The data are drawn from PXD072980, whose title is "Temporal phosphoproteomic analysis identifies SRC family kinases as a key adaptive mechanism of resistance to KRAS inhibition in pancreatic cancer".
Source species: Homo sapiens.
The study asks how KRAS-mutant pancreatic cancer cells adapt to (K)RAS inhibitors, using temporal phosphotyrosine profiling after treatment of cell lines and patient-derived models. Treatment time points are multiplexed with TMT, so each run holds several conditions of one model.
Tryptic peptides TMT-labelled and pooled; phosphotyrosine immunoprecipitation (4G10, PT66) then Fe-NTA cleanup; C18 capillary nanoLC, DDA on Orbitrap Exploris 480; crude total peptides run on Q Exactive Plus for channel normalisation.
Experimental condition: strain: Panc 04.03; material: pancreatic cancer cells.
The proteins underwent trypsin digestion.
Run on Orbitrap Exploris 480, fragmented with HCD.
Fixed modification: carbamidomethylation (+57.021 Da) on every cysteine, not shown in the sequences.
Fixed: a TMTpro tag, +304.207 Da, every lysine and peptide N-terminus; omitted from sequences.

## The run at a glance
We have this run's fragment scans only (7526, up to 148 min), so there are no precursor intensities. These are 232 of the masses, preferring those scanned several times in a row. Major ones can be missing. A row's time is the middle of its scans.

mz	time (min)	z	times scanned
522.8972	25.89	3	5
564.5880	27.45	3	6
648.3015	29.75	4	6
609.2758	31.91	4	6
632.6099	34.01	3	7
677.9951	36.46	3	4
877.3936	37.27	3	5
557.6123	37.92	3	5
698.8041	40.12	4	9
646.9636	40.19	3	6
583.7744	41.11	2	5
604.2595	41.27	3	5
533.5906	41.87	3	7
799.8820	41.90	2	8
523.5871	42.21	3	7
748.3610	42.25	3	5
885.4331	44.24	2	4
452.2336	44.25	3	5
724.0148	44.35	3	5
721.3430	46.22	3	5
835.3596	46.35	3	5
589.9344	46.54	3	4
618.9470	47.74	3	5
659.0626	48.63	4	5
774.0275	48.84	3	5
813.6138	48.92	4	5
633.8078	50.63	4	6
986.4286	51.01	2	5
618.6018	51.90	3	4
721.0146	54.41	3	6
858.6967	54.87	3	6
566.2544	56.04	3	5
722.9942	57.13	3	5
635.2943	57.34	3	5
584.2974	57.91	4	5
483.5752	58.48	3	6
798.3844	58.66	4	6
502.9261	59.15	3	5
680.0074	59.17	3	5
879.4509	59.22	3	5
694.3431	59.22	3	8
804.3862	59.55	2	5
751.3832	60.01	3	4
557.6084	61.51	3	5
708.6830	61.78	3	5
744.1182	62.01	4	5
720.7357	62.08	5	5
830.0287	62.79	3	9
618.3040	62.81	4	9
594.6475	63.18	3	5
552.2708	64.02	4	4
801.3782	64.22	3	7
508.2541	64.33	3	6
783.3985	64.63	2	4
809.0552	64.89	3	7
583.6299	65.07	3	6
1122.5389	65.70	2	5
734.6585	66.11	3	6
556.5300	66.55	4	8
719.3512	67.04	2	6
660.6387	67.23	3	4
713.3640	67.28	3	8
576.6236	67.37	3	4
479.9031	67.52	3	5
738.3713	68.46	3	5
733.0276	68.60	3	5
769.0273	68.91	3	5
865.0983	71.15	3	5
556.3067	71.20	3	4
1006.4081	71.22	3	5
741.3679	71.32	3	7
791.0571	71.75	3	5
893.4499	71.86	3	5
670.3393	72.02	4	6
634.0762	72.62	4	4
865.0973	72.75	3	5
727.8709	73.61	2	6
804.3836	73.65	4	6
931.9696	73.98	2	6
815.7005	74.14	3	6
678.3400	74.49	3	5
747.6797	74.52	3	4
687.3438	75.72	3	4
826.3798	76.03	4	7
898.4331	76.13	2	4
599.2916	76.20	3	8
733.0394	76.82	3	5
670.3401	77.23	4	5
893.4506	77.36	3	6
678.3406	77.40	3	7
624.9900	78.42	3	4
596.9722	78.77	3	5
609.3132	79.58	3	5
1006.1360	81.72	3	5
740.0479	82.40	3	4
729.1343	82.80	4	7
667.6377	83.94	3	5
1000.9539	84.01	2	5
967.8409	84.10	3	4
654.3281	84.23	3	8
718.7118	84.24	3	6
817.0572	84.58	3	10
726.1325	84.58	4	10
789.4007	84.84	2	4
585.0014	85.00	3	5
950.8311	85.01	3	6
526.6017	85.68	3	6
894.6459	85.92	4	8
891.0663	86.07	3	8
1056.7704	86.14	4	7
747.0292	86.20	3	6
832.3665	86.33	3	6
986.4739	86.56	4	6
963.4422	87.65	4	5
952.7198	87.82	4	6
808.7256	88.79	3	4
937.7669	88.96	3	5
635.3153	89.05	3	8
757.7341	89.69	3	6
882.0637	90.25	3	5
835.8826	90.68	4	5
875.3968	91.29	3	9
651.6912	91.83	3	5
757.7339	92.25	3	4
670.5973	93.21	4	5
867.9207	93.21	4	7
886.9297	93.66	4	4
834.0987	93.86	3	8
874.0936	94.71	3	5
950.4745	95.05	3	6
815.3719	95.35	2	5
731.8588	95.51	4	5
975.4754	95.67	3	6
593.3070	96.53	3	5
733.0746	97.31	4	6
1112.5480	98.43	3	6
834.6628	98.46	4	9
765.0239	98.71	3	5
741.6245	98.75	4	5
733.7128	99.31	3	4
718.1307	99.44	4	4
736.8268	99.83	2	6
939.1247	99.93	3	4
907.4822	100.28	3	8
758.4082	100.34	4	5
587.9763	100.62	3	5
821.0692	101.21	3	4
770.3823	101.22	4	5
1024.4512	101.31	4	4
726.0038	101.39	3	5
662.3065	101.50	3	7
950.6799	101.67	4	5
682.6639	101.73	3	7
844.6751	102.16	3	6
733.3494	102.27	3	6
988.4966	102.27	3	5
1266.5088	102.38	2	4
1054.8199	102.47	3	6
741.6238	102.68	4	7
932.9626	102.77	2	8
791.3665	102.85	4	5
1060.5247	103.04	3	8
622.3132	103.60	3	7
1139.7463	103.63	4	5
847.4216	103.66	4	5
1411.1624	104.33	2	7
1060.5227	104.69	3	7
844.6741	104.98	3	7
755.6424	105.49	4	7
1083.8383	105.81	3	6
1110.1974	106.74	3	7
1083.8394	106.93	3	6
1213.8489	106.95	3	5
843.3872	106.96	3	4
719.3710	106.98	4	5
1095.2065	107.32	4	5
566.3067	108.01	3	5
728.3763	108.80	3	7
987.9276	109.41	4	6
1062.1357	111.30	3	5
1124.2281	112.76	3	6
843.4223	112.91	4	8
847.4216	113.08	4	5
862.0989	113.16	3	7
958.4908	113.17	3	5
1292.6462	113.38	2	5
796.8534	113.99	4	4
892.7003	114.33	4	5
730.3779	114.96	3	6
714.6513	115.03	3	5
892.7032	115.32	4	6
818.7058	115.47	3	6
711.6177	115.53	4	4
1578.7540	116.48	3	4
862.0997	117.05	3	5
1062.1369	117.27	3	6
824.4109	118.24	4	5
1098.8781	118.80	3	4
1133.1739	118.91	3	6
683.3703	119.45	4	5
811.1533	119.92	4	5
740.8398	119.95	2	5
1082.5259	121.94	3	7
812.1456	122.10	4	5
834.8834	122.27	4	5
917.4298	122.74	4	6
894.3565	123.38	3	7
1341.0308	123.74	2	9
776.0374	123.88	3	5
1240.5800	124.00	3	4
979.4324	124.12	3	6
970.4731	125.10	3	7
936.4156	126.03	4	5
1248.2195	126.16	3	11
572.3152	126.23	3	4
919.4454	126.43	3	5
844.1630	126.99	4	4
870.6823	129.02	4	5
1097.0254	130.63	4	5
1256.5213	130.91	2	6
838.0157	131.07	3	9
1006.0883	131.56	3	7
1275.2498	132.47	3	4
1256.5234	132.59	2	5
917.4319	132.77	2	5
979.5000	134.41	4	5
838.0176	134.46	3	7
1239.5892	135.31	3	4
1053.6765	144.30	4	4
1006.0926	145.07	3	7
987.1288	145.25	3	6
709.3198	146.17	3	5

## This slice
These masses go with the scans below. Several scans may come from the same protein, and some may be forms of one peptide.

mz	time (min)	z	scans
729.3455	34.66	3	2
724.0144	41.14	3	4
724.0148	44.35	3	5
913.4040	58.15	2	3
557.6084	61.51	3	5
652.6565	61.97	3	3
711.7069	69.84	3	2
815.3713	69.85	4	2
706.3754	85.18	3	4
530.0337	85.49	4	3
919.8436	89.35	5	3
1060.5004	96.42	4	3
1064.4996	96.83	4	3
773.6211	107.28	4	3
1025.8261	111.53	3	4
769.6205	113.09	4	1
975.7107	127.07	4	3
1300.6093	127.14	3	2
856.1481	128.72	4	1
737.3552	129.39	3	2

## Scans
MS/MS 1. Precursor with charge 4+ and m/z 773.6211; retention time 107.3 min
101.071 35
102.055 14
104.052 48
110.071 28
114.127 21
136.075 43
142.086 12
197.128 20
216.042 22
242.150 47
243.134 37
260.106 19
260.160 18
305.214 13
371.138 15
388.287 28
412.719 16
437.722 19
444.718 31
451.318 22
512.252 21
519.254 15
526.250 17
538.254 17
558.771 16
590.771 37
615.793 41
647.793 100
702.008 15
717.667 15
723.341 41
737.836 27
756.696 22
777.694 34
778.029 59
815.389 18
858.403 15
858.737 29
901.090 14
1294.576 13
Labelled peaks:
imm. Q: 101.07
imm. E: 102.06
imm. M: 104.05
imm. H: 110.07
imm. Y: 136.08
imm. Y(ph): 216.04
y2-H2O: 242.15
y2-NH3: 243.13
QM internal: 260.11
y2: 260.16
intact tag: 305.21
b5²⁺: 444.72
y4: 519.25
b6²⁺: 526.25
b7²⁺: 590.77
b8²⁺: 647.79
b12³⁺: 723.34
b10-H2O²⁺: 737.84
b13³⁺: 777.69
b13³⁺ isotope: 778.03
b14³⁺: 815.39
b15³⁺: 858.40
b15³⁺ isotope: 858.74
b16³⁺: 901.09
b8: 1294.58
Best match: M[+15.9949]QNHGYENPTY[+79.9663]KYLEQMQI (low) / M[+15.9949]QNHGYENPTYKY[+79.9663]LEQMQI (low) / M[+15.9949]QNHGYENPT[+79.9663]YKYLEQMQI (very low)
Too few site-determining ions to place the modification firmly.
From: Amyloid beta precursor like protein 2 (APLP2, Q06481)

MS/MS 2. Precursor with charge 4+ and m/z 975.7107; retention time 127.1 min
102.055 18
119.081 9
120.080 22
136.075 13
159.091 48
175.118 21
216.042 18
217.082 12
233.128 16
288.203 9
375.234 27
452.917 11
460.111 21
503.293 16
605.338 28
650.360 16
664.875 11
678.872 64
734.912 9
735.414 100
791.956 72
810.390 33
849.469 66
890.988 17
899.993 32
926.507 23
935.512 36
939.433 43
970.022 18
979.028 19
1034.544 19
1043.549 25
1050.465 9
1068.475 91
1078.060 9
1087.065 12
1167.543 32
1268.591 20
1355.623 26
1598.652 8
Labelled peaks:
imm. E: 102.06
imm. F: 120.08
imm. Y: 136.08
y1: 175.12
imm. Y(ph): 216.04
DT internal: 217.08
y2: 288.20
y3: 375.23
SEY[+79.9663] internal: 460.11
y4: 503.29
b5²⁺: 605.34
y5: 650.36
b6²⁺: 678.87
b7²⁺: 735.41
b8²⁺: 791.96
y6: 810.39
b9²⁺: 849.47
b10-H2O²⁺: 890.99
b10²⁺: 899.99
b11-H2O²⁺: 926.51
b11²⁺: 935.51
y7: 939.43
b12-H2O²⁺: 970.02
b12²⁺: 979.03
b13-H2O²⁺: 1034.54
b13²⁺: 1043.55
y8-H2O: 1050.47
y8: 1068.48
b14-H2O²⁺: 1078.06
b14²⁺: 1087.07
y9: 1167.54
y10: 1268.59
y11: 1355.62
y12: 1598.65
Best match: EDKNNFLIDTASESEY[+79.9663]STVEECFQSLR (fairly high)
From: Arf-GAP with Rho-GAP domain, ANK repeat and PH domain-containing protein 2 (ARAP2, Q8WZ64)

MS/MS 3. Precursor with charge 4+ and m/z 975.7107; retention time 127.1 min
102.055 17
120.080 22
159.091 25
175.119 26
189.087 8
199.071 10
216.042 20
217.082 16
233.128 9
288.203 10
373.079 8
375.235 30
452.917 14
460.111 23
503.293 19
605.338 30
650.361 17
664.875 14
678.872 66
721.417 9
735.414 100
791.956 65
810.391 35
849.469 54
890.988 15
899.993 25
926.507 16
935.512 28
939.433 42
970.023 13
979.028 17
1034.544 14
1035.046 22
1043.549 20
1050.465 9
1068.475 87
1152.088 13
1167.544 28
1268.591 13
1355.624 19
Same precursor as scan 2 and at about the same time. The peaks in common include that scan's y4, y5, y6, y7, y8, y9, y10 and y11.
Labelled peaks:
imm. E: 102.06
imm. F: 120.08
y1: 175.12
ST internal: 189.09
DT-H2O internal: 199.07
imm. Y(ph): 216.04
DT internal: 217.08
y2: 288.20
EY[+79.9663] internal: 373.08
y3: 375.24
SEY[+79.9663] internal: 460.11
y4: 503.29
b5²⁺: 605.34
y5: 650.36
b6²⁺: 678.87
b7²⁺: 735.41
b8²⁺: 791.96
y6: 810.39
b9²⁺: 849.47
b10-H2O²⁺: 890.99
b10²⁺: 899.99
b11-H2O²⁺: 926.51
b11²⁺: 935.51
y7: 939.43
b12-H2O²⁺: 970.02
b12²⁺: 979.03
b13-H2O²⁺: 1034.54
b13-H2O²⁺ isotope: 1035.05
b13²⁺: 1043.55
y8-H2O: 1050.47
y8: 1068.48
y9: 1167.54
y10: 1268.59
y11: 1355.62
Best match: EDKNNFLIDTASESEY[+79.9663]STVEECFQSLR (medium) / EDKNNFLIDTASES[+79.9663]EYSTVEECFQSLR (very low)
Too few site-determining ions to place the modification firmly.
From: Arf-GAP with Rho-GAP domain, ANK repeat and PH domain-containing protein 2 (ARAP2, Q8WZ64)

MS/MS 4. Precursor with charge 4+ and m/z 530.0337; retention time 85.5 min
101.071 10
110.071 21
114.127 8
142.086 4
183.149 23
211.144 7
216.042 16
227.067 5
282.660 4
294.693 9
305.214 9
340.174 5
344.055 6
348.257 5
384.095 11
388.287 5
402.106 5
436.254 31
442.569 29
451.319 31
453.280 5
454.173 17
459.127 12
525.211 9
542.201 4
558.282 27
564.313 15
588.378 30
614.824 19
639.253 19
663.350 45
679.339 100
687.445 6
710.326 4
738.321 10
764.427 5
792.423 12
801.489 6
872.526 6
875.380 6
Labelled peaks:
imm. Q: 101.07
imm. H: 110.07
IP-CO internal: 183.15
IP internal: 211.14
imm. Y(ph): 216.04
y2²⁺: 294.69
intact tag: 305.21
b1: 436.25
y8³⁺: 442.57
y1: 451.32
PIY[+79.9663] internal: 454.17
PIY[+79.9663]A internal: 525.21
IY[+79.9663]AN internal: 542.20
y6²⁺: 558.28
b2: 564.31
y2: 588.38
y7²⁺: 614.82
PIY[+79.9663]AN internal: 639.25
y8²⁺: 663.35
b3: 679.34
y3: 687.45
PIY[+79.9663]ANV internal: 738.32
a4: 764.43
b4: 792.42
y4: 801.49
y5: 872.53
Best match: MQDIPIY[+79.9663]ANVHK (high)
From: Arf-GAP with Rho-GAP domain, ANK repeat and PH domain-containing protein 2 (ARAP2, Q8WZ64)

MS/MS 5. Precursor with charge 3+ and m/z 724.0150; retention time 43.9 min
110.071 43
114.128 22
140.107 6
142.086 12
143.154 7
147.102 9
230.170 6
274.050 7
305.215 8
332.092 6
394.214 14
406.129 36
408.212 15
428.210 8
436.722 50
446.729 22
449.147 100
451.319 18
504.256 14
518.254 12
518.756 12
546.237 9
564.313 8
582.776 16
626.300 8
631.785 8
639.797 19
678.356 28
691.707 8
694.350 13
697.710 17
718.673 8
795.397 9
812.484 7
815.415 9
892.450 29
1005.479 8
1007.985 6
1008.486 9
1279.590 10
Labelled peaks:
imm. H: 110.07
intact tag: 305.22
b4²⁺: 408.21
b5-NH3²⁺: 428.21
b5²⁺: 436.72
y4²⁺: 446.73
y1: 451.32
b6²⁺: 518.25
b6²⁺ isotope: 518.76
b2: 564.31
b7²⁺: 582.78
b8²⁺: 639.80
b3: 678.36
y2: 694.35
y3: 795.40
b4: 815.42
y4: 892.45
Best match: MQNHGYENPTY[+79.9663]K (high)
From: Amyloid beta precursor like protein 2 (APLP2, Q06481)

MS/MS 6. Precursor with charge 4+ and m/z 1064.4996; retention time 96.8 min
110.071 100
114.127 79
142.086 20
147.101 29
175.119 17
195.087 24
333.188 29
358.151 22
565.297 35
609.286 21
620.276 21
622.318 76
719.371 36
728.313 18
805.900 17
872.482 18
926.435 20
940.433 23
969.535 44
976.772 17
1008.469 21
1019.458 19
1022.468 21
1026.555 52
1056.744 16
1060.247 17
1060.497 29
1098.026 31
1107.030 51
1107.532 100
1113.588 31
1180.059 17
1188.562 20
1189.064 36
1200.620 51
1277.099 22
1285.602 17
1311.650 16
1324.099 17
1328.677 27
Labelled peaks:
imm. H: 110.07
y1: 175.12
GH internal: 195.09
y3: 333.19
GHY internal: 358.15
b2: 565.30
b3: 622.32
b4: 719.37
y8: 872.48
b14²⁺: 940.43
y9: 969.54
y10: 1026.56
precursor-NH3⁴⁺: 1060.25
precursor-NH3⁴⁺ isotope: 1060.50
y21-H2O²⁺: 1098.03
y21²⁺: 1107.03
y21²⁺ isotope: 1107.53
y11: 1113.59
y22-NH3²⁺: 1180.06
y22²⁺: 1188.56
y22²⁺ isotope: 1189.06
y12: 1200.62
y24-NH3²⁺: 1277.10
y24²⁺: 1285.60
y13-NH3: 1311.65
y13: 1328.68
Best match: MEGPPPT[+79.9663]YSEVIGHYP[+15.9949]GSSFQHQQSSGPPSLLEGTR (medium) / MEGPPPT[+79.9663]YSEVIGHYPGSSFQH[+15.9949]QQSSGPPSLLEGTR (very low)
Too few site-determining ions to place the modification firmly.
From: Protein TMEPAI (PMEPA1, Q969W9)

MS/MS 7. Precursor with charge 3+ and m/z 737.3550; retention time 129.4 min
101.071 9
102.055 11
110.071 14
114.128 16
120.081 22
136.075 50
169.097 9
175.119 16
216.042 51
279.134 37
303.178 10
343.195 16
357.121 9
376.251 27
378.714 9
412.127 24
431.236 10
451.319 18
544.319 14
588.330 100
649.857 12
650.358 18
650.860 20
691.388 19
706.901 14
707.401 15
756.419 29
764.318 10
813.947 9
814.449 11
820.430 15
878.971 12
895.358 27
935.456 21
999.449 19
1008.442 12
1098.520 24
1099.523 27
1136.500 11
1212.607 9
Labelled peaks:
imm. Q: 101.07
imm. E: 102.06
imm. F: 120.08
imm. Y: 136.08
PA internal: 169.10
y1: 175.12
imm. Y(ph): 216.04
y2: 303.18
Y[+79.9663]I internal: 357.12
b1: 376.25
PAY[+79.9663] internal: 412.13
y3: 431.24
y4: 544.32
b3: 588.33
y5: 691.39
b5: 756.42
y6: 820.43
y7: 935.46
b6: 999.45
y8: 1098.52
y8 isotope: 1099.52
Best match: APDPAY[+79.9663]IYDEFLQQR (high)
From: Genetic suppressor element 1 (GSE1, Q14687)

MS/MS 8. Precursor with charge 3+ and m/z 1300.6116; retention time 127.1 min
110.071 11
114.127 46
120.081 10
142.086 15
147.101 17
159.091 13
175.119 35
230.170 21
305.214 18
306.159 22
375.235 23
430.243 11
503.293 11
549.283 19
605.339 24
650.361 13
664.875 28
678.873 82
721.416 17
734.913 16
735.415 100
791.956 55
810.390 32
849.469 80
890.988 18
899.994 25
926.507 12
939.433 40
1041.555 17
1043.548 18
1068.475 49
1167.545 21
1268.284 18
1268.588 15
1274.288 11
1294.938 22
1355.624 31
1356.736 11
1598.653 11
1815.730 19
Same neutral mass as scan 2, in a different charge state and at about the same time. Shared peaks include that scan's y5, y6, y7, y8, y9, y10, y11 and y12.
Labelled peaks:
imm. F: 120.08
y1: 175.12
intact tag: 305.21
y3: 375.24
y4: 503.29
b2: 549.28
b5²⁺: 605.34
y5: 650.36
b6²⁺: 678.87
b7²⁺: 735.42
b8²⁺: 791.96
y6: 810.39
b9²⁺: 849.47
b10-H2O²⁺: 890.99
b10²⁺: 899.99
b11-H2O²⁺: 926.51
y7: 939.43
b13²⁺: 1043.55
y8: 1068.48
y9: 1167.55
y10: 1268.59
precursor-NH3³⁺: 1294.94
y11: 1355.62
b6: 1356.74
y12: 1598.65
Best match: EDKNNFLIDTASESEY[+79.9663]STVEECFQSLR (high)
From: Arf-GAP with Rho-GAP domain, ANK repeat and PH domain-containing protein 2 (ARAP2, Q8WZ64)

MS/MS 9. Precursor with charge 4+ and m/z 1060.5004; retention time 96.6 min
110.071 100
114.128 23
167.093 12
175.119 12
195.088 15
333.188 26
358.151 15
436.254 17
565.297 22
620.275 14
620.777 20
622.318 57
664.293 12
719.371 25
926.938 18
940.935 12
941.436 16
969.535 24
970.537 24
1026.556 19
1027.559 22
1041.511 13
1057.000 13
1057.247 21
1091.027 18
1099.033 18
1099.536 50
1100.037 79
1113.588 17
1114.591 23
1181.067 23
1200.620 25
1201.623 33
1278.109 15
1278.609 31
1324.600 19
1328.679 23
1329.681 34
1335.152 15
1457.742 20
Labelled peaks:
imm. H: 110.07
y1: 175.12
y3: 333.19
GHY internal: 358.15
b1: 436.25
b2: 565.30
b3: 622.32
b4: 719.37
y9: 969.54
y9 isotope: 970.54
y10: 1026.56
y10 isotope: 1027.56
y20-H2O²⁺: 1041.51
y21²⁺: 1099.03
y11: 1113.59
y11 isotope: 1114.59
y12: 1200.62
y12 isotope: 1201.62
y13: 1328.68
y13 isotope: 1329.68
Best match: MEGPPPTY[+79.9663]SEVIGHYPGSSFQHQQSSGPPSLLEGTR (low) / MEGPPPTYSEVIGHY[+79.9663]PGSSFQHQQSSGPPSLLEGTR (very low) / MEGPPPT[+79.9663]YSEVIGHYPGSSFQHQQSSGPPSLLEGTR (very low) / MEGPPPTYS[+79.9663]EVIGHYPGSSFQHQQSSGPPSLLEGTR (very low)
Too few site-determining ions to place the modification firmly.
From: Protein TMEPAI (PMEPA1, Q969W9)

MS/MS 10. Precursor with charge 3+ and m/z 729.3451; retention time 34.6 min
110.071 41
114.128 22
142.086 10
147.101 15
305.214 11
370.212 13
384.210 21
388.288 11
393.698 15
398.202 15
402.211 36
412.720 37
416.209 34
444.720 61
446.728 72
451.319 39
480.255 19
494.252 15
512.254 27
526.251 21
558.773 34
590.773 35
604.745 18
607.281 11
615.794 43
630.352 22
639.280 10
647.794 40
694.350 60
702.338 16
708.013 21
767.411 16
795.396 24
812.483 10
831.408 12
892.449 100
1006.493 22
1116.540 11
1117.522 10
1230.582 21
Relative to scan 5, the neutral mass is about 15.99 Da heavier. Recurring here: scan 5's y1, y3, y4 and y4²⁺. Moved by the same mass, divided by the ion's charge: that scan's b3 to 694.35, b4 to 831.41, b4²⁺ to 416.21, b5²⁺ to 444.72, b6²⁺ to 526.25.
Labelled peaks:
imm. H: 110.07
intact tag: 305.21
y3²⁺: 398.20
b4²⁺: 416.21
b5²⁺: 444.72
y4²⁺: 446.73
y1: 451.32
b6²⁺: 526.25
b7²⁺: 590.77
b3-CH4SO: 630.35
b8-NH3²⁺: 639.28
b8²⁺: 647.79
b3: 694.35
precursor-CH4SO³⁺: 708.01
b4-CH4SO: 767.41
y3: 795.40
b4: 831.41
y4: 892.45
y5: 1006.49
b7-CH4SO: 1116.54
y6-H2O: 1117.52
b8-CH4SO: 1230.58
Best match: M[+15.9949]QNHGYENPTY[+79.9663]K (high)
From: Amyloid beta precursor like protein 2 (APLP2, Q06481)

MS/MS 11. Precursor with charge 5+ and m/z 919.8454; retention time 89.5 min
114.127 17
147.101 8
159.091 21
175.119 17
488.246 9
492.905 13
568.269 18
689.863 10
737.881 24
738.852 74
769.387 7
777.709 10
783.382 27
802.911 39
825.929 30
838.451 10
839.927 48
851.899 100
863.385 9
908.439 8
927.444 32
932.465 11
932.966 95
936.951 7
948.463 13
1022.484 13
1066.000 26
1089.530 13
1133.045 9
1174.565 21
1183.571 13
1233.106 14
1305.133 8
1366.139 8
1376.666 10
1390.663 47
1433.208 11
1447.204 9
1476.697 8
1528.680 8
Labelled peaks:
imm. W: 159.09
y1: 175.12
y4: 488.25
y12³⁺: 492.91
y14³⁺: 568.27
y12²⁺: 738.85
y21³⁺: 777.71
b11²⁺: 783.38
y7: 838.45
b12²⁺: 839.93
y14²⁺: 851.90
y15²⁺: 908.44
b23³⁺: 927.44
b13²⁺: 932.97
y16²⁺: 936.95
y18²⁺: 1022.48
y19²⁺: 1066.00
b16²⁺: 1089.53
b17²⁺: 1133.05
b18-H2O²⁺: 1174.57
b18²⁺: 1183.57
b19²⁺: 1233.11
b21²⁺: 1305.13
y25²⁺: 1366.14
b23²⁺: 1390.66
b24²⁺: 1447.20
y12: 1476.70
Best match: RREDALSSEGCLWPSESTVSGNGIPEPQVY[+79.9663]APPRPTDR (fairly high)
From: Protein TMEPAI (PMEPA1, Q969W9)

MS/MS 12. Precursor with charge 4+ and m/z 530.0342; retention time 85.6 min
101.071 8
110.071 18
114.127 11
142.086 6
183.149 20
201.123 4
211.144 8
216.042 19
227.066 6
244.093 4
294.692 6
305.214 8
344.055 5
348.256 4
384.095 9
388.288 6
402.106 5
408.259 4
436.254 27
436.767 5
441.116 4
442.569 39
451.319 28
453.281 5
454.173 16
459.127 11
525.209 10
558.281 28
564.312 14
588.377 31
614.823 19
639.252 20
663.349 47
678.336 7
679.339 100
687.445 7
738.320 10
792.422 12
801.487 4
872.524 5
Same precursor as scan 4 and at about the same time. The peaks in common include scan 4's y2²⁺, y3, y4, y5, y6²⁺, y7²⁺, y8²⁺ and y8³⁺.
Labelled peaks:
imm. Q: 101.07
imm. H: 110.07
IP-CO internal: 183.15
IP internal: 211.14
imm. Y(ph): 216.04
QD internal: 244.09
y2²⁺: 294.69
intact tag: 305.21
a1: 408.26
b1: 436.25
y5²⁺: 436.77
y8³⁺: 442.57
y1: 451.32
PIY[+79.9663] internal: 454.17
PIY[+79.9663]A internal: 525.21
y6²⁺: 558.28
b2: 564.31
y2: 588.38
y7²⁺: 614.82
PIY[+79.9663]AN internal: 639.25
y8²⁺: 663.35
b3: 679.34
y3: 687.45
PIY[+79.9663]ANV internal: 738.32
b4: 792.42
y4: 801.49
y5: 872.52
Best match: MQDIPIY[+79.9663]ANVHK (high)
From: Arf-GAP with Rho-GAP domain, ANK repeat and PH domain-containing protein 2 (ARAP2, Q8WZ64)

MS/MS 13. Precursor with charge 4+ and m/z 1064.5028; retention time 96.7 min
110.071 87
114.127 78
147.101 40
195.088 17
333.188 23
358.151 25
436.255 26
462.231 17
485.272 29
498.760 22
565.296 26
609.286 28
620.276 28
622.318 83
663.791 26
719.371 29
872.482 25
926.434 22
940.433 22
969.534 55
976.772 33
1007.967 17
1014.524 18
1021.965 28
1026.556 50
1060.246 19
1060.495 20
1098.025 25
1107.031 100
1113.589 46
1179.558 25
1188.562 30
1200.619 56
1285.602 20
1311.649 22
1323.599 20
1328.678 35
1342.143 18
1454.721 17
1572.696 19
Labelled peaks:
imm. H: 110.07
GH internal: 195.09
y3: 333.19
GHY internal: 358.15
b1: 436.26
y4: 462.23
y9²⁺: 485.27
b2: 565.30
b3: 622.32
b4: 719.37
y8: 872.48
b14²⁺: 940.43
y9: 969.53
b15²⁺: 1021.97
y10: 1026.56
precursor-NH3⁴⁺: 1060.25
precursor-NH3⁴⁺ isotope: 1060.50
y21-H2O²⁺: 1098.03
y21²⁺: 1107.03
y11: 1113.59
y22²⁺: 1188.56
y12: 1200.62
y24²⁺: 1285.60
y13-NH3: 1311.65
y13: 1328.68
y25²⁺: 1342.14
b11: 1572.70
Best match: MEGPPPT[+79.9663]YSEVIGHYP[+15.9949]GSSFQHQQSSGPPSLLEGTR (low) / MEGPPPT[+79.9663]YSEVIGHYPGSSFQH[+15.9949]QQSSGPPSLLEGTR (very low)
Too few site-determining ions to place the modification firmly.
From: Protein TMEPAI (PMEPA1, Q969W9)

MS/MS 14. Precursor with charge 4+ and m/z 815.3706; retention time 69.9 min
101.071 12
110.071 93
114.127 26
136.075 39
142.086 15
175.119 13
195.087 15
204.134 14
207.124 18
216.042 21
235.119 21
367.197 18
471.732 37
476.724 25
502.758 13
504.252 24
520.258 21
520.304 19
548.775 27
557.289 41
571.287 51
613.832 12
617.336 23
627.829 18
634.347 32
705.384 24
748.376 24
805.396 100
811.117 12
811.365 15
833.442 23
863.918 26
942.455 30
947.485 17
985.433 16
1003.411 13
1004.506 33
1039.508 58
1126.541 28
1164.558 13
Labelled peaks:
imm. Q: 101.07
imm. H: 110.07
imm. Y: 136.08
y1: 175.12
GH internal: 195.09
PH-CO internal: 207.12
imm. Y(ph): 216.04
PH internal: 235.12
y9²⁺: 471.73
y5: 504.25
y10²⁺: 520.26
b2: 520.30
b8²⁺: 571.29
y6: 617.34
b9²⁺: 627.83
b3: 634.35
b4: 705.38
y7: 748.38
y8: 805.40
precursor-NH3⁴⁺: 811.12
precursor-NH3⁴⁺ isotope: 811.37
b5: 833.44
b13²⁺: 863.92
y9: 942.46
b6: 947.49
b14²⁺: 985.43
b7: 1004.51
y10: 1039.51
y11: 1126.54
Best match: TNNAQNGHLLEDDY[+79.9663]YSPHGMLANGSR (fairly high) / TNNAQNGHLLEDDYY[+79.9663]SPHGMLANGSR (very low)
Too few site-determining ions to place the modification firmly.
From: Protein TANC2 (TANC2, Q9HCD6)

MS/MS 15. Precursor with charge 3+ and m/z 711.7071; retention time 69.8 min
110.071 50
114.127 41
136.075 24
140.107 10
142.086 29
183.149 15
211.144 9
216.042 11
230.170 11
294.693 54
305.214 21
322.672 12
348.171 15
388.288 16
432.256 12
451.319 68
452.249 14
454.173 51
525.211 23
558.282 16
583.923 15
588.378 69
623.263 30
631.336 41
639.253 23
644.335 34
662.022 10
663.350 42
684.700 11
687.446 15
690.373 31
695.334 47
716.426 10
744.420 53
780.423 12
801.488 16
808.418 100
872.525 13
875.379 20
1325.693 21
Against scan 12, this peptide measures about 15.99 Da heavier. Shared peaks include scan 12's y1, y2, y2²⁺, y3, y4, y5, y6²⁺ and y8²⁺. Moved by the same mass: that scan's b1 to 452.25, b3 to 695.33, b4 to 808.42.
Labelled peaks:
imm. H: 110.07
imm. Y: 136.08
IP-CO internal: 183.15
IP internal: 211.14
imm. Y(ph): 216.04
y2²⁺: 294.69
intact tag: 305.21
y1: 451.32
b1: 452.25
PIY[+79.9663] internal: 454.17
PIY[+79.9663]A internal: 525.21
y6²⁺: 558.28
y2: 588.38
b3-CH4SO: 631.34
PIY[+79.9663]AN internal: 639.25
y8²⁺: 663.35
y3: 687.45
precursor-CH4SO³⁺: 690.37
b3: 695.33
b4-CH4SO: 744.42
a4: 780.42
y4: 801.49
b4: 808.42
y5: 872.53
y8: 1325.69
Best match: M[+15.9949]QDIPIY[+79.9663]ANVHK (high)
From: Arf-GAP with Rho-GAP domain, ANK repeat and PH domain-containing protein 2 (ARAP2, Q8WZ64)

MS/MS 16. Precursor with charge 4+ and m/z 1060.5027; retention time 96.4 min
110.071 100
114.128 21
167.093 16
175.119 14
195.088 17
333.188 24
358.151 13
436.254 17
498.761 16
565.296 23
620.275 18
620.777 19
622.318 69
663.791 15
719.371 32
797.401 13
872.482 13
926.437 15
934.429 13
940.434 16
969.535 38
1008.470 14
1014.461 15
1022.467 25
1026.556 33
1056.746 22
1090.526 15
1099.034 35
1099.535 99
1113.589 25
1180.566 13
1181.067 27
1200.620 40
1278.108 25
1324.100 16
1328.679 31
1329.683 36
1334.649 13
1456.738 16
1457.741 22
Labelled peaks:
imm. H: 110.07
GH-CO internal: 167.09
y1: 175.12
GH internal: 195.09
y3: 333.19
GHY internal: 358.15
b1: 436.25
b2: 565.30
b3: 622.32
b4: 719.37
y15²⁺: 797.40
y8: 872.48
b14²⁺: 940.43
y9: 969.54
y10: 1026.56
y21-NH3²⁺: 1090.53
y21²⁺: 1099.03
y11: 1113.59
y22²⁺: 1180.57
y22²⁺ isotope: 1181.07
y12: 1200.62
y13: 1328.68
y13 isotope: 1329.68
y14: 1456.74
y14 isotope: 1457.74
Best match: MEGPPPTY[+79.9663]SEVIGHYPGSSFQHQQSSGPPSLLEGTR (low) / MEGPPPT[+79.9663]YSEVIGHYPGSSFQHQQSSGPPSLLEGTR (very low) / MEGPPPTYS[+79.9663]EVIGHYPGSSFQHQQSSGPPSLLEGTR (very low)
Too few site-determining ions to place the modification firmly.
From: Protein TMEPAI (PMEPA1, Q969W9)

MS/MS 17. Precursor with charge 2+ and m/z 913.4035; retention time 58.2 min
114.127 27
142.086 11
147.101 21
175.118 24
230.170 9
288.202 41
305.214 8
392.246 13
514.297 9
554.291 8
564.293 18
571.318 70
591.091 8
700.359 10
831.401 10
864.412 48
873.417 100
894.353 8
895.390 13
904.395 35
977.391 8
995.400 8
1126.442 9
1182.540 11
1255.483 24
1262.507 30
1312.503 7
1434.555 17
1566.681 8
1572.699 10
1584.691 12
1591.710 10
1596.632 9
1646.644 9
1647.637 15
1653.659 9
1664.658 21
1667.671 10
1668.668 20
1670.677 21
Labelled peaks:
y1: 175.12
y2: 288.20
intact tag: 305.21
b1: 392.25
y4: 514.30
y5-NH3: 554.29
b3: 564.29
y5: 571.32
y6: 700.36
y7: 831.40
precursor-H3PO4²⁺: 864.41
b5: 894.35
precursor-H2O²⁺: 904.40
b6-H2O: 977.39
b6: 995.40
b7: 1126.44
b8: 1255.48
y10: 1262.51
b9: 1312.50
y12: 1434.56
Best match: SGDY[+79.9663]STMEGPELR (high)
From: Rho GTPase-activating protein 39 (ARHGAP39, Q9C0H5)

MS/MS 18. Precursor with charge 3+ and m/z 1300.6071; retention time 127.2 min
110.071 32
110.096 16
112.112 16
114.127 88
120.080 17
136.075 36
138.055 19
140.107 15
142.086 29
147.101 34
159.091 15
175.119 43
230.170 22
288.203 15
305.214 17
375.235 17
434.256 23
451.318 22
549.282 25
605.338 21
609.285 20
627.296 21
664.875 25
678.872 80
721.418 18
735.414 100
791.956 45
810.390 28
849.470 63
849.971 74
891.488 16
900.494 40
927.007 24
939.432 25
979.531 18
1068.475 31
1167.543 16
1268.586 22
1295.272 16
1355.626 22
Same precursor as scan 8 and at about the same time. The peaks in common include scan 8's y1, y3, y6, y7, y8, y9, y10 and y11.
Labelled peaks:
imm. F: 120.08
imm. Y: 136.08
y1: 175.12
y2: 288.20
intact tag: 305.21
y3: 375.24
b1: 434.26
b2: 549.28
b5²⁺: 605.34
b6²⁺: 678.87
b7²⁺: 735.41
b8²⁺: 791.96
y6: 810.39
b9²⁺: 849.47
b9²⁺ isotope: 849.97
b10-NH3²⁺: 891.49
b11-NH3²⁺: 927.01
y7: 939.43
y8: 1068.48
y9: 1167.54
y10: 1268.59
y11: 1355.63
Best match: EDKNNFLIDTASESEY[+79.9663]STVEECFQSLR (medium) / EDKNNFLIDTASES[+79.9663]EYSTVEECFQSLR (very low) / EDKNNFLIDTAS[+79.9663]ESEYSTVEECFQSLR (very low)
Too few site-determining ions to place the modification firmly.
From: Arf-GAP with Rho-GAP domain, ANK repeat and PH domain-containing protein 2 (ARAP2, Q8WZ64)

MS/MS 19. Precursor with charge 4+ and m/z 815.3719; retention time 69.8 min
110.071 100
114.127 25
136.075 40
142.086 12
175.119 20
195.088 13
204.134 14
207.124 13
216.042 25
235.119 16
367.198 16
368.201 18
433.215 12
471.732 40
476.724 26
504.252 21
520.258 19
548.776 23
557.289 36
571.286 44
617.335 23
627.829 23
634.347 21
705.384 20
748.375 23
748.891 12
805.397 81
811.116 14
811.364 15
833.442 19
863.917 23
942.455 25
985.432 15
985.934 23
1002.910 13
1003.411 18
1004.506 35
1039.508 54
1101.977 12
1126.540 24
The same precursor as scan 14 and at about the same time. Shared peaks include that scan's y6, y7, y8, y9, y9²⁺, y10, y10²⁺ and y11.
Labelled peaks:
imm. H: 110.07
imm. Y: 136.08
y1: 175.12
GH internal: 195.09
PH-CO internal: 207.12
imm. Y(ph): 216.04
PH internal: 235.12
y4: 433.22
y9²⁺: 471.73
y5: 504.25
y10²⁺: 520.26
b8²⁺: 571.29
y6: 617.34
b9²⁺: 627.83
b3: 634.35
b4: 705.38
y7: 748.38
b11²⁺: 748.89
y8: 805.40
precursor-NH3⁴⁺: 811.12
precursor-NH3⁴⁺ isotope: 811.36
b5: 833.44
b13²⁺: 863.92
y9: 942.46
b14²⁺: 985.43
b14²⁺ isotope: 985.93
y17²⁺: 1002.91
y17²⁺ isotope: 1003.41
b7: 1004.51
y10: 1039.51
b16-NH3²⁺: 1101.98
y11: 1126.54
Best match: TNNAQNGHLLEDDY[+79.9663]YSPHGMLANGSR (fairly high) / TNNAQNGHLLEDDYY[+79.9663]SPHGMLANGSR (very low)
Too few site-determining ions to place the modification firmly.
From: Protein TANC2 (TANC2, Q9HCD6)

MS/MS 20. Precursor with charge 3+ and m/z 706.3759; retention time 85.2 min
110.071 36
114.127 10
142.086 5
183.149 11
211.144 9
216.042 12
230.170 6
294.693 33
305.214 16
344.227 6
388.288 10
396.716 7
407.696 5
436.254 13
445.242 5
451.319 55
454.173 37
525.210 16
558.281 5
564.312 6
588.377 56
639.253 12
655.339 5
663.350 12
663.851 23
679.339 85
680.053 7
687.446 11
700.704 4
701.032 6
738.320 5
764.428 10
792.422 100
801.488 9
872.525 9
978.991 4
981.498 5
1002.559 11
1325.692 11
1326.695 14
The same neutral mass as scan 4, at another charge and at about the same time. Recurring here: scan 4's y1, y2, y2²⁺, y3, y4, y5, y6²⁺ and y8²⁺.
Labelled peaks:
imm. H: 110.07
IP-CO internal: 183.15
IP internal: 211.14
imm. Y(ph): 216.04
y2²⁺: 294.69
intact tag: 305.21
y3²⁺: 344.23
b1: 436.25
y1: 451.32
PIY[+79.9663] internal: 454.17
PIY[+79.9663]A internal: 525.21
y6²⁺: 558.28
b2: 564.31
y2: 588.38
PIY[+79.9663]AN internal: 639.25
y8²⁺: 663.35
b3: 679.34
y3: 687.45
precursor-NH3³⁺: 700.70
precursor-NH3³⁺ isotope: 701.03
PIY[+79.9663]ANV internal: 738.32
a4: 764.43
b4: 792.42
y4: 801.49
y5: 872.53
b6: 1002.56
y8: 1325.69
y8 isotope: 1326.70
Best match: MQDIPIY[+79.9663]ANVHK (high)
From: Arf-GAP with Rho-GAP domain, ANK repeat and PH domain-containing protein 2 (ARAP2, Q8WZ64)

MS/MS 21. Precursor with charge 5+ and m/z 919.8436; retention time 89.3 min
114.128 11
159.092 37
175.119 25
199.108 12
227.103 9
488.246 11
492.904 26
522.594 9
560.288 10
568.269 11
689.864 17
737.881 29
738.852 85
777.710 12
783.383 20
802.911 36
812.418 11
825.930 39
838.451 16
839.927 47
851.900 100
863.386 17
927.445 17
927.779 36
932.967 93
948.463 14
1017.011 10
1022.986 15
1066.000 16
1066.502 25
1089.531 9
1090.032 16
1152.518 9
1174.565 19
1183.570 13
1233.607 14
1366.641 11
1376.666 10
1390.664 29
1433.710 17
Same precursor as scan 11 and at about the same time. The peaks in common include that scan's y4, y7, y12²⁺, y12³⁺, y14²⁺, y14³⁺, y19²⁺ and y21³⁺.
Labelled peaks:
imm. W: 159.09
y1: 175.12
PT internal: 199.11
PE internal: 227.10
y4: 488.25
y12³⁺: 492.90
b11³⁺: 522.59
b12³⁺: 560.29
y14³⁺: 568.27
y12²⁺: 738.85
y21³⁺: 777.71
b11²⁺: 783.38
y7: 838.45
b12²⁺: 839.93
y14²⁺: 851.90
b23³⁺: 927.45
b23³⁺ isotope: 927.78
b13²⁺: 932.97
y19²⁺: 1066.00
y19²⁺ isotope: 1066.50
b16²⁺: 1089.53
b16²⁺ isotope: 1090.03
y9: 1152.52
b18-H2O²⁺: 1174.57
b18²⁺: 1183.57
b23²⁺: 1390.66
Best match: RREDALSSEGCLWPSESTVSGNGIPEPQVY[+79.9663]APPRPTDR (fairly high)
From: Protein TMEPAI (PMEPA1, Q969W9)

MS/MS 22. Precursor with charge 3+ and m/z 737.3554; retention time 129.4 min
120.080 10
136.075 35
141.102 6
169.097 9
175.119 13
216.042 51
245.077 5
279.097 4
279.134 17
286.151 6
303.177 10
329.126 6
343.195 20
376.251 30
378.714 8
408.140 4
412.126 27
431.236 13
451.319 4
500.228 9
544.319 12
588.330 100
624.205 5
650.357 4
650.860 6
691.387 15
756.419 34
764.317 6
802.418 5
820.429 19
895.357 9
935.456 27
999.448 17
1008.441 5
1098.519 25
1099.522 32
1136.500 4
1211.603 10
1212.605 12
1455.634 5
The same precursor as scan 7 and at about the same time. Shared peaks include that scan's y1, y2, y3, y4, y5, y6, y7 and y8.
Labelled peaks:
imm. F: 120.08
imm. Y: 136.08
PA-CO internal: 141.10
PA internal: 169.10
y1: 175.12
imm. Y(ph): 216.04
DE internal: 245.08
YD internal: 279.10
y2-NH3: 286.15
y2: 303.18
b1: 376.25
YDE internal: 408.14
PAY[+79.9663] internal: 412.13
y3: 431.24
y4: 544.32
b3: 588.33
PDPAY[+79.9663] internal: 624.21
y5: 691.39
b5: 756.42
y6-H2O: 802.42
y6: 820.43
y7: 935.46
b6: 999.45
y8: 1098.52
y8 isotope: 1099.52
y9: 1211.60
y9 isotope: 1212.61
Best match: APDPAY[+79.9663]IYDEFLQQR (high)
From: Genetic suppressor element 1 (GSE1, Q14687)

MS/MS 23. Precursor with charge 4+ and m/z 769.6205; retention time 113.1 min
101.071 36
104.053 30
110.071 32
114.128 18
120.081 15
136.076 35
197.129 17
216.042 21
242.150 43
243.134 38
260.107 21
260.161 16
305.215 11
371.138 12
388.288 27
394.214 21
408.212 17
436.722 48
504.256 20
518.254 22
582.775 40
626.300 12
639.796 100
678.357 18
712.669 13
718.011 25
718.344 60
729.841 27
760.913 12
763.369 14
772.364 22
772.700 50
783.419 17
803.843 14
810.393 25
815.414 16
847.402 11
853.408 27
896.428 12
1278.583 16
Labelled peaks:
imm. Q: 101.07
imm. M: 104.05
imm. H: 110.07
imm. Y: 136.08
imm. Y(ph): 216.04
y2-H2O: 242.15
y2-NH3: 243.13
QM internal: 260.11
y2: 260.16
intact tag: 305.22
b4²⁺: 408.21
b5²⁺: 436.72
b6²⁺: 518.25
b7²⁺: 582.78
b8²⁺: 639.80
b3: 678.36
b12³⁺: 718.01
b12³⁺ isotope: 718.34
b10-H2O²⁺: 729.84
b13³⁺: 772.36
b13³⁺ isotope: 772.70
b4: 815.41
b8: 1278.58
Best match: MQNHGYENPTY[+79.9663]KYLEQMQI (low) / MQNHGYENPTYKY[+79.9663]LEQMQI (low) / MQNHGYENPT[+79.9663]YKYLEQMQI (very low)
Too few site-determining ions to place the modification firmly.
From: Amyloid beta precursor like protein 2 (APLP2, Q06481)

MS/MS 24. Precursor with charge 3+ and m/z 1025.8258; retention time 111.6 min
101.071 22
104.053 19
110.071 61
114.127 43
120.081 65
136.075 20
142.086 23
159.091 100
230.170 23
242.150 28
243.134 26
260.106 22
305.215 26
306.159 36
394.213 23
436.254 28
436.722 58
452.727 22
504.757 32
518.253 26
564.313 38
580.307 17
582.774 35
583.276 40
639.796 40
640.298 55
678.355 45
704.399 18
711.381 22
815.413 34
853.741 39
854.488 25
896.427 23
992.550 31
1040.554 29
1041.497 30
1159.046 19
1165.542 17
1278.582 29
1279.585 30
Labelled peaks:
imm. Q: 101.07
imm. M: 104.05
imm. H: 110.07
imm. Y: 136.08
y2-H2O: 242.15
y2-NH3: 243.13
intact tag: 305.22
b1: 436.25
b5²⁺: 436.72
b6²⁺: 518.25
b2: 564.31
b7²⁺: 582.77
b7²⁺ isotope: 583.28
b8²⁺: 639.80
b8²⁺ isotope: 640.30
b3: 678.36
b4: 815.41
b8: 1278.58
b8 isotope: 1279.59
Best match: MQNHGYENPTY[+79.9663]KYLEQMQI (low) / MQNHGYENPTYKY[+79.9663]LEQMQI (very low)
Too few site-determining ions to place the modification firmly.
From: Amyloid beta precursor like protein 2 (APLP2, Q06481)

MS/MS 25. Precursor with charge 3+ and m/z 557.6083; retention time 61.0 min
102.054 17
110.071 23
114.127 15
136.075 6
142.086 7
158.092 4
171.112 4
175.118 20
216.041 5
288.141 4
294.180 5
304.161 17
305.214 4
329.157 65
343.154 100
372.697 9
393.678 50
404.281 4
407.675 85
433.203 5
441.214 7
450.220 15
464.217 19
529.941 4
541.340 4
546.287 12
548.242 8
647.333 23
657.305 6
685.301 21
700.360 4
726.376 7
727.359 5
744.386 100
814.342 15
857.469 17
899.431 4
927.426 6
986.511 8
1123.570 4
Labelled peaks:
imm. E: 102.05
imm. H: 110.07
imm. Y: 136.08
y1-NH3: 158.09
y1: 175.12
imm. Y(ph): 216.04
y2: 304.16
intact tag: 305.21
b2²⁺: 343.15
y6²⁺: 372.70
b3²⁺: 407.68
y3: 433.20
b4²⁺: 464.22
y4: 546.29
b1: 548.24
y5: 647.33
a2: 657.31
b2: 685.30
y6-H2O: 726.38
y6-NH3: 727.36
y6: 744.39
b3: 814.34
y7: 857.47
a4: 899.43
b4: 927.43
y8: 986.51
y9: 1123.57
Best match: Y[+79.9663]HELPTLEER (high)
From: Nectin-2 (NECTIN2, Q92692)

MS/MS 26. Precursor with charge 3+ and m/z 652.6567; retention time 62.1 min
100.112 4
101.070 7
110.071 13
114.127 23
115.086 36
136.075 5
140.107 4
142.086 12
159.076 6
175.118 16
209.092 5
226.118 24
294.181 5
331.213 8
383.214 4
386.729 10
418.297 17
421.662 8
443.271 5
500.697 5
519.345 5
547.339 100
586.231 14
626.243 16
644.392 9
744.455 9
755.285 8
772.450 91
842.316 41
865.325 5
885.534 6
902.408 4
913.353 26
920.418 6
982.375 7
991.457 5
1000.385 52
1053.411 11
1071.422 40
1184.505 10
Labelled peaks:
imm. Q: 101.07
imm. H: 110.07
imm. Y: 136.08
AS internal: 159.08
y1: 175.12
PQ internal: 226.12
y3: 383.21
b1: 418.30
y6²⁺: 421.66
y8²⁺: 500.70
a2: 519.35
b2: 547.34
y4: 626.24
b3: 644.39
a4: 744.46
y5: 755.29
b4: 772.45
y6: 842.32
b5: 885.53
y7: 913.35
y8-H2O: 982.38
y8: 1000.39
y9-H2O: 1053.41
y9: 1071.42
y10: 1184.51
Best match: LEPQIASASEY[+79.9663]AHR (high)
From: Perilipin-3 (PLIN3, O60664)

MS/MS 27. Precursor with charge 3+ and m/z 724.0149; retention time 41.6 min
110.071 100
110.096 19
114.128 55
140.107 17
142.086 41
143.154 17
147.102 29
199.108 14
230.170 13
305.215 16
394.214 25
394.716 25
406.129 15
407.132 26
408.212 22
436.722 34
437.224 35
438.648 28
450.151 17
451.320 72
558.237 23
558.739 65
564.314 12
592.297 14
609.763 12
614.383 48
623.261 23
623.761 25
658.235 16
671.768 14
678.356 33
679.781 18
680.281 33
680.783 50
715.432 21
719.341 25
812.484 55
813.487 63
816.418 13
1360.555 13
The same precursor as scan 5, but 2 min earlier. A modification may sit on another residue here, which would move the fragments between the two sites. The peaks in common include that scan's b2, b3, b4²⁺, b5²⁺ and y1.
Labelled peaks:
imm. H: 110.07
intact tag: 305.22
b4²⁺: 408.21
b5²⁺: 436.72
b5²⁺ isotope: 437.22
y1: 451.32
b6²⁺: 558.24
b2: 564.31
y2: 614.38
b3: 678.36
b8²⁺: 679.78
y3: 715.43
y4: 812.48
Best match: MQNHGY[+79.9663]ENPTYK (high)
From: Amyloid beta precursor like protein 2 (APLP2, Q06481)

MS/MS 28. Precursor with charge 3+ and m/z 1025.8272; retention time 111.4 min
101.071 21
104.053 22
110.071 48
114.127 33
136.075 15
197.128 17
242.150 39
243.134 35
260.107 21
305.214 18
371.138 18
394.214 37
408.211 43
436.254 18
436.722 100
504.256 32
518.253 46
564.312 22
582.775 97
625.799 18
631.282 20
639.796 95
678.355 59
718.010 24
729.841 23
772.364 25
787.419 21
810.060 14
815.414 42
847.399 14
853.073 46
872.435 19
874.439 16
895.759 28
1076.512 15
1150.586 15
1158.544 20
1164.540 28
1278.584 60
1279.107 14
Against scan 5, this peptide measures about 905.44 Da heavier. Recurring here: scan 5's b2, b3, b4, b4²⁺, b5²⁺, b6²⁺, b7²⁺ and b8²⁺.
Labelled peaks:
imm. Q: 101.07
imm. M: 104.05
imm. H: 110.07
imm. Y: 136.08
y2-H2O: 242.15
y2-NH3: 243.13
QM internal: 260.11
intact tag: 305.21
b4²⁺: 408.21
b1: 436.25
b5²⁺: 436.72
b6²⁺: 518.25
b2: 564.31
b7²⁺: 582.78
b8²⁺: 639.80
b3: 678.36
b10-H2O²⁺: 729.84
a4: 787.42
b4: 815.41
b5: 872.44
PTY[+79.9663]K internal: 874.44
b12²⁺: 1076.51
PTY[+79.9663]KYL internal: 1150.59
b7: 1164.54
b8: 1278.58
b15²⁺: 1279.11
Best match: MQNHGYENPTY[+79.9663]KYLEQMQI (low) / MQNHGYENPT[+79.9663]YKYLEQMQI (very low) / MQNHGYENPTYKY[+79.9663]LEQMQI (very low)
Too few site-determining ions to place the modification firmly.
From: Amyloid beta precursor like protein 2 (APLP2, Q06481)

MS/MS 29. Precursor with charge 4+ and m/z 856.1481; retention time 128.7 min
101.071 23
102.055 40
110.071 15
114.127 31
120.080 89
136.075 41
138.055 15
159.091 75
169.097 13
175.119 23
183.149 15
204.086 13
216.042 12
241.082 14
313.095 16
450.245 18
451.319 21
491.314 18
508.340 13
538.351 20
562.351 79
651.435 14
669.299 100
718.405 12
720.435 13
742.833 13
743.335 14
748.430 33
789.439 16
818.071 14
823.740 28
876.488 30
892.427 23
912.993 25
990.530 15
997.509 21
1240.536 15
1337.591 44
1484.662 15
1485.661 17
Labelled peaks:
imm. Q: 101.07
imm. E: 102.06
imm. F: 120.08
imm. Y: 136.08
imm. W: 159.09
y1: 175.12
imm. Y(ph): 216.04
y3: 450.25
b2: 491.31
b3: 562.35
y10²⁺: 669.30
a4: 720.44
y11²⁺: 742.83
y11²⁺ isotope: 743.34
b4: 748.43
b5: 876.49
b6: 990.53
y8: 997.51
y9: 1240.54
y10: 1337.59
y11: 1484.66
y11 isotope: 1485.66
Best match: SVAWQNSNEENSSSIFPY[+79.9663]GETFLFQR (fairly high)
From: Arf-GAP with Rho-GAP domain, ANK repeat and PH domain-containing protein 2 (ARAP2, Q8WZ64)

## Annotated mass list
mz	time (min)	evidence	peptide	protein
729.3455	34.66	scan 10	M[+15.9949]QNHGYENPTY[+79.9663]K	APLP2
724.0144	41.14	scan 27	MQNHGY[+79.9663]ENPTYK	APLP2
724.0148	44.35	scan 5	MQNHGYENPTY[+79.9663]K	APLP2
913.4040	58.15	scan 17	SGDY[+79.9663]STMEGPELR	ARHGAP39
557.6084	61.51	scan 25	Y[+79.9663]HELPTLEER	NECTIN2
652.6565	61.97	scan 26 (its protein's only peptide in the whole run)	LEPQIASASEY[+79.9663]AHR	PLIN3 (rests on one peptide)
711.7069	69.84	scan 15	M[+15.9949]QDIPIY[+79.9663]ANVHK	ARAP2
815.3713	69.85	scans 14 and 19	TNNAQNGHLLEDDY[+79.9663]YSPHGMLANGSR (site uncertain)	TANC2
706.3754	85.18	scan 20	MQDIPIY[+79.9663]ANVHK	ARAP2
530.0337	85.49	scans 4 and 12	MQDIPIY[+79.9663]ANVHK	ARAP2
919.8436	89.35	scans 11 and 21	RREDALSSEGCLWPSESTVSGNGIPEPQVY[+79.9663]APPRPTDR	PMEPA1
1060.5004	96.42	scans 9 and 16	MEGPPPTY[+79.9663]SEVIGHYPGSSFQHQQSSGPPSLLEGTR (site uncertain)	PMEPA1
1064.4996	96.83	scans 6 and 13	MEGPPPT[+79.9663]YSEVIGHYP[+15.9949]GSSFQHQQSSGPPSLLEGTR (site uncertain)	PMEPA1
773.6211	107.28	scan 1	M[+15.9949]QNHGYENPTY[+79.9663]KYLEQMQI (site uncertain)	APLP2
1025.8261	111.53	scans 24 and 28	MQNHGYENPTY[+79.9663]KYLEQMQI (site uncertain)	APLP2
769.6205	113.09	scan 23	MQNHGYENPTY[+79.9663]KYLEQMQI (site uncertain)	APLP2
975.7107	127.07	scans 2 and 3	EDKNNFLIDTASESEY[+79.9663]STVEECFQSLR	ARAP2
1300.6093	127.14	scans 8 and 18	EDKNNFLIDTASESEY[+79.9663]STVEECFQSLR	ARAP2
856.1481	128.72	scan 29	SVAWQNSNEENSSSIFPY[+79.9663]GETFLFQR	ARAP2
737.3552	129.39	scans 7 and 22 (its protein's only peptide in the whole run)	APDPAY[+79.9663]IYDEFLQQR	GSE1 (rests on one peptide)

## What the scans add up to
- Scans 1, 5, 10, 23, 24, 27 and 28: 2 peptides of Amyloid beta precursor like protein 2 (APLP2, Q06481). These scans cover residues 745-763 of its 763 residues.
- Scans 2, 3, 4, 8, 12, 15, 18, 20 and 29: 3 peptides of Arf-GAP with Rho-GAP domain, ANK repeat and PH domain-containing protein 2 (ARAP2, Q8WZ64). These scans cover residues 71-82, 317-342 and 400-426 of its 1704 residues.
- Scans 6, 9, 11, 13, 16 and 21: 2 peptides of Protein TMEPAI (PMEPA1, Q969W9). These scans cover residues 81-118 and 225-260 of its 287 residues.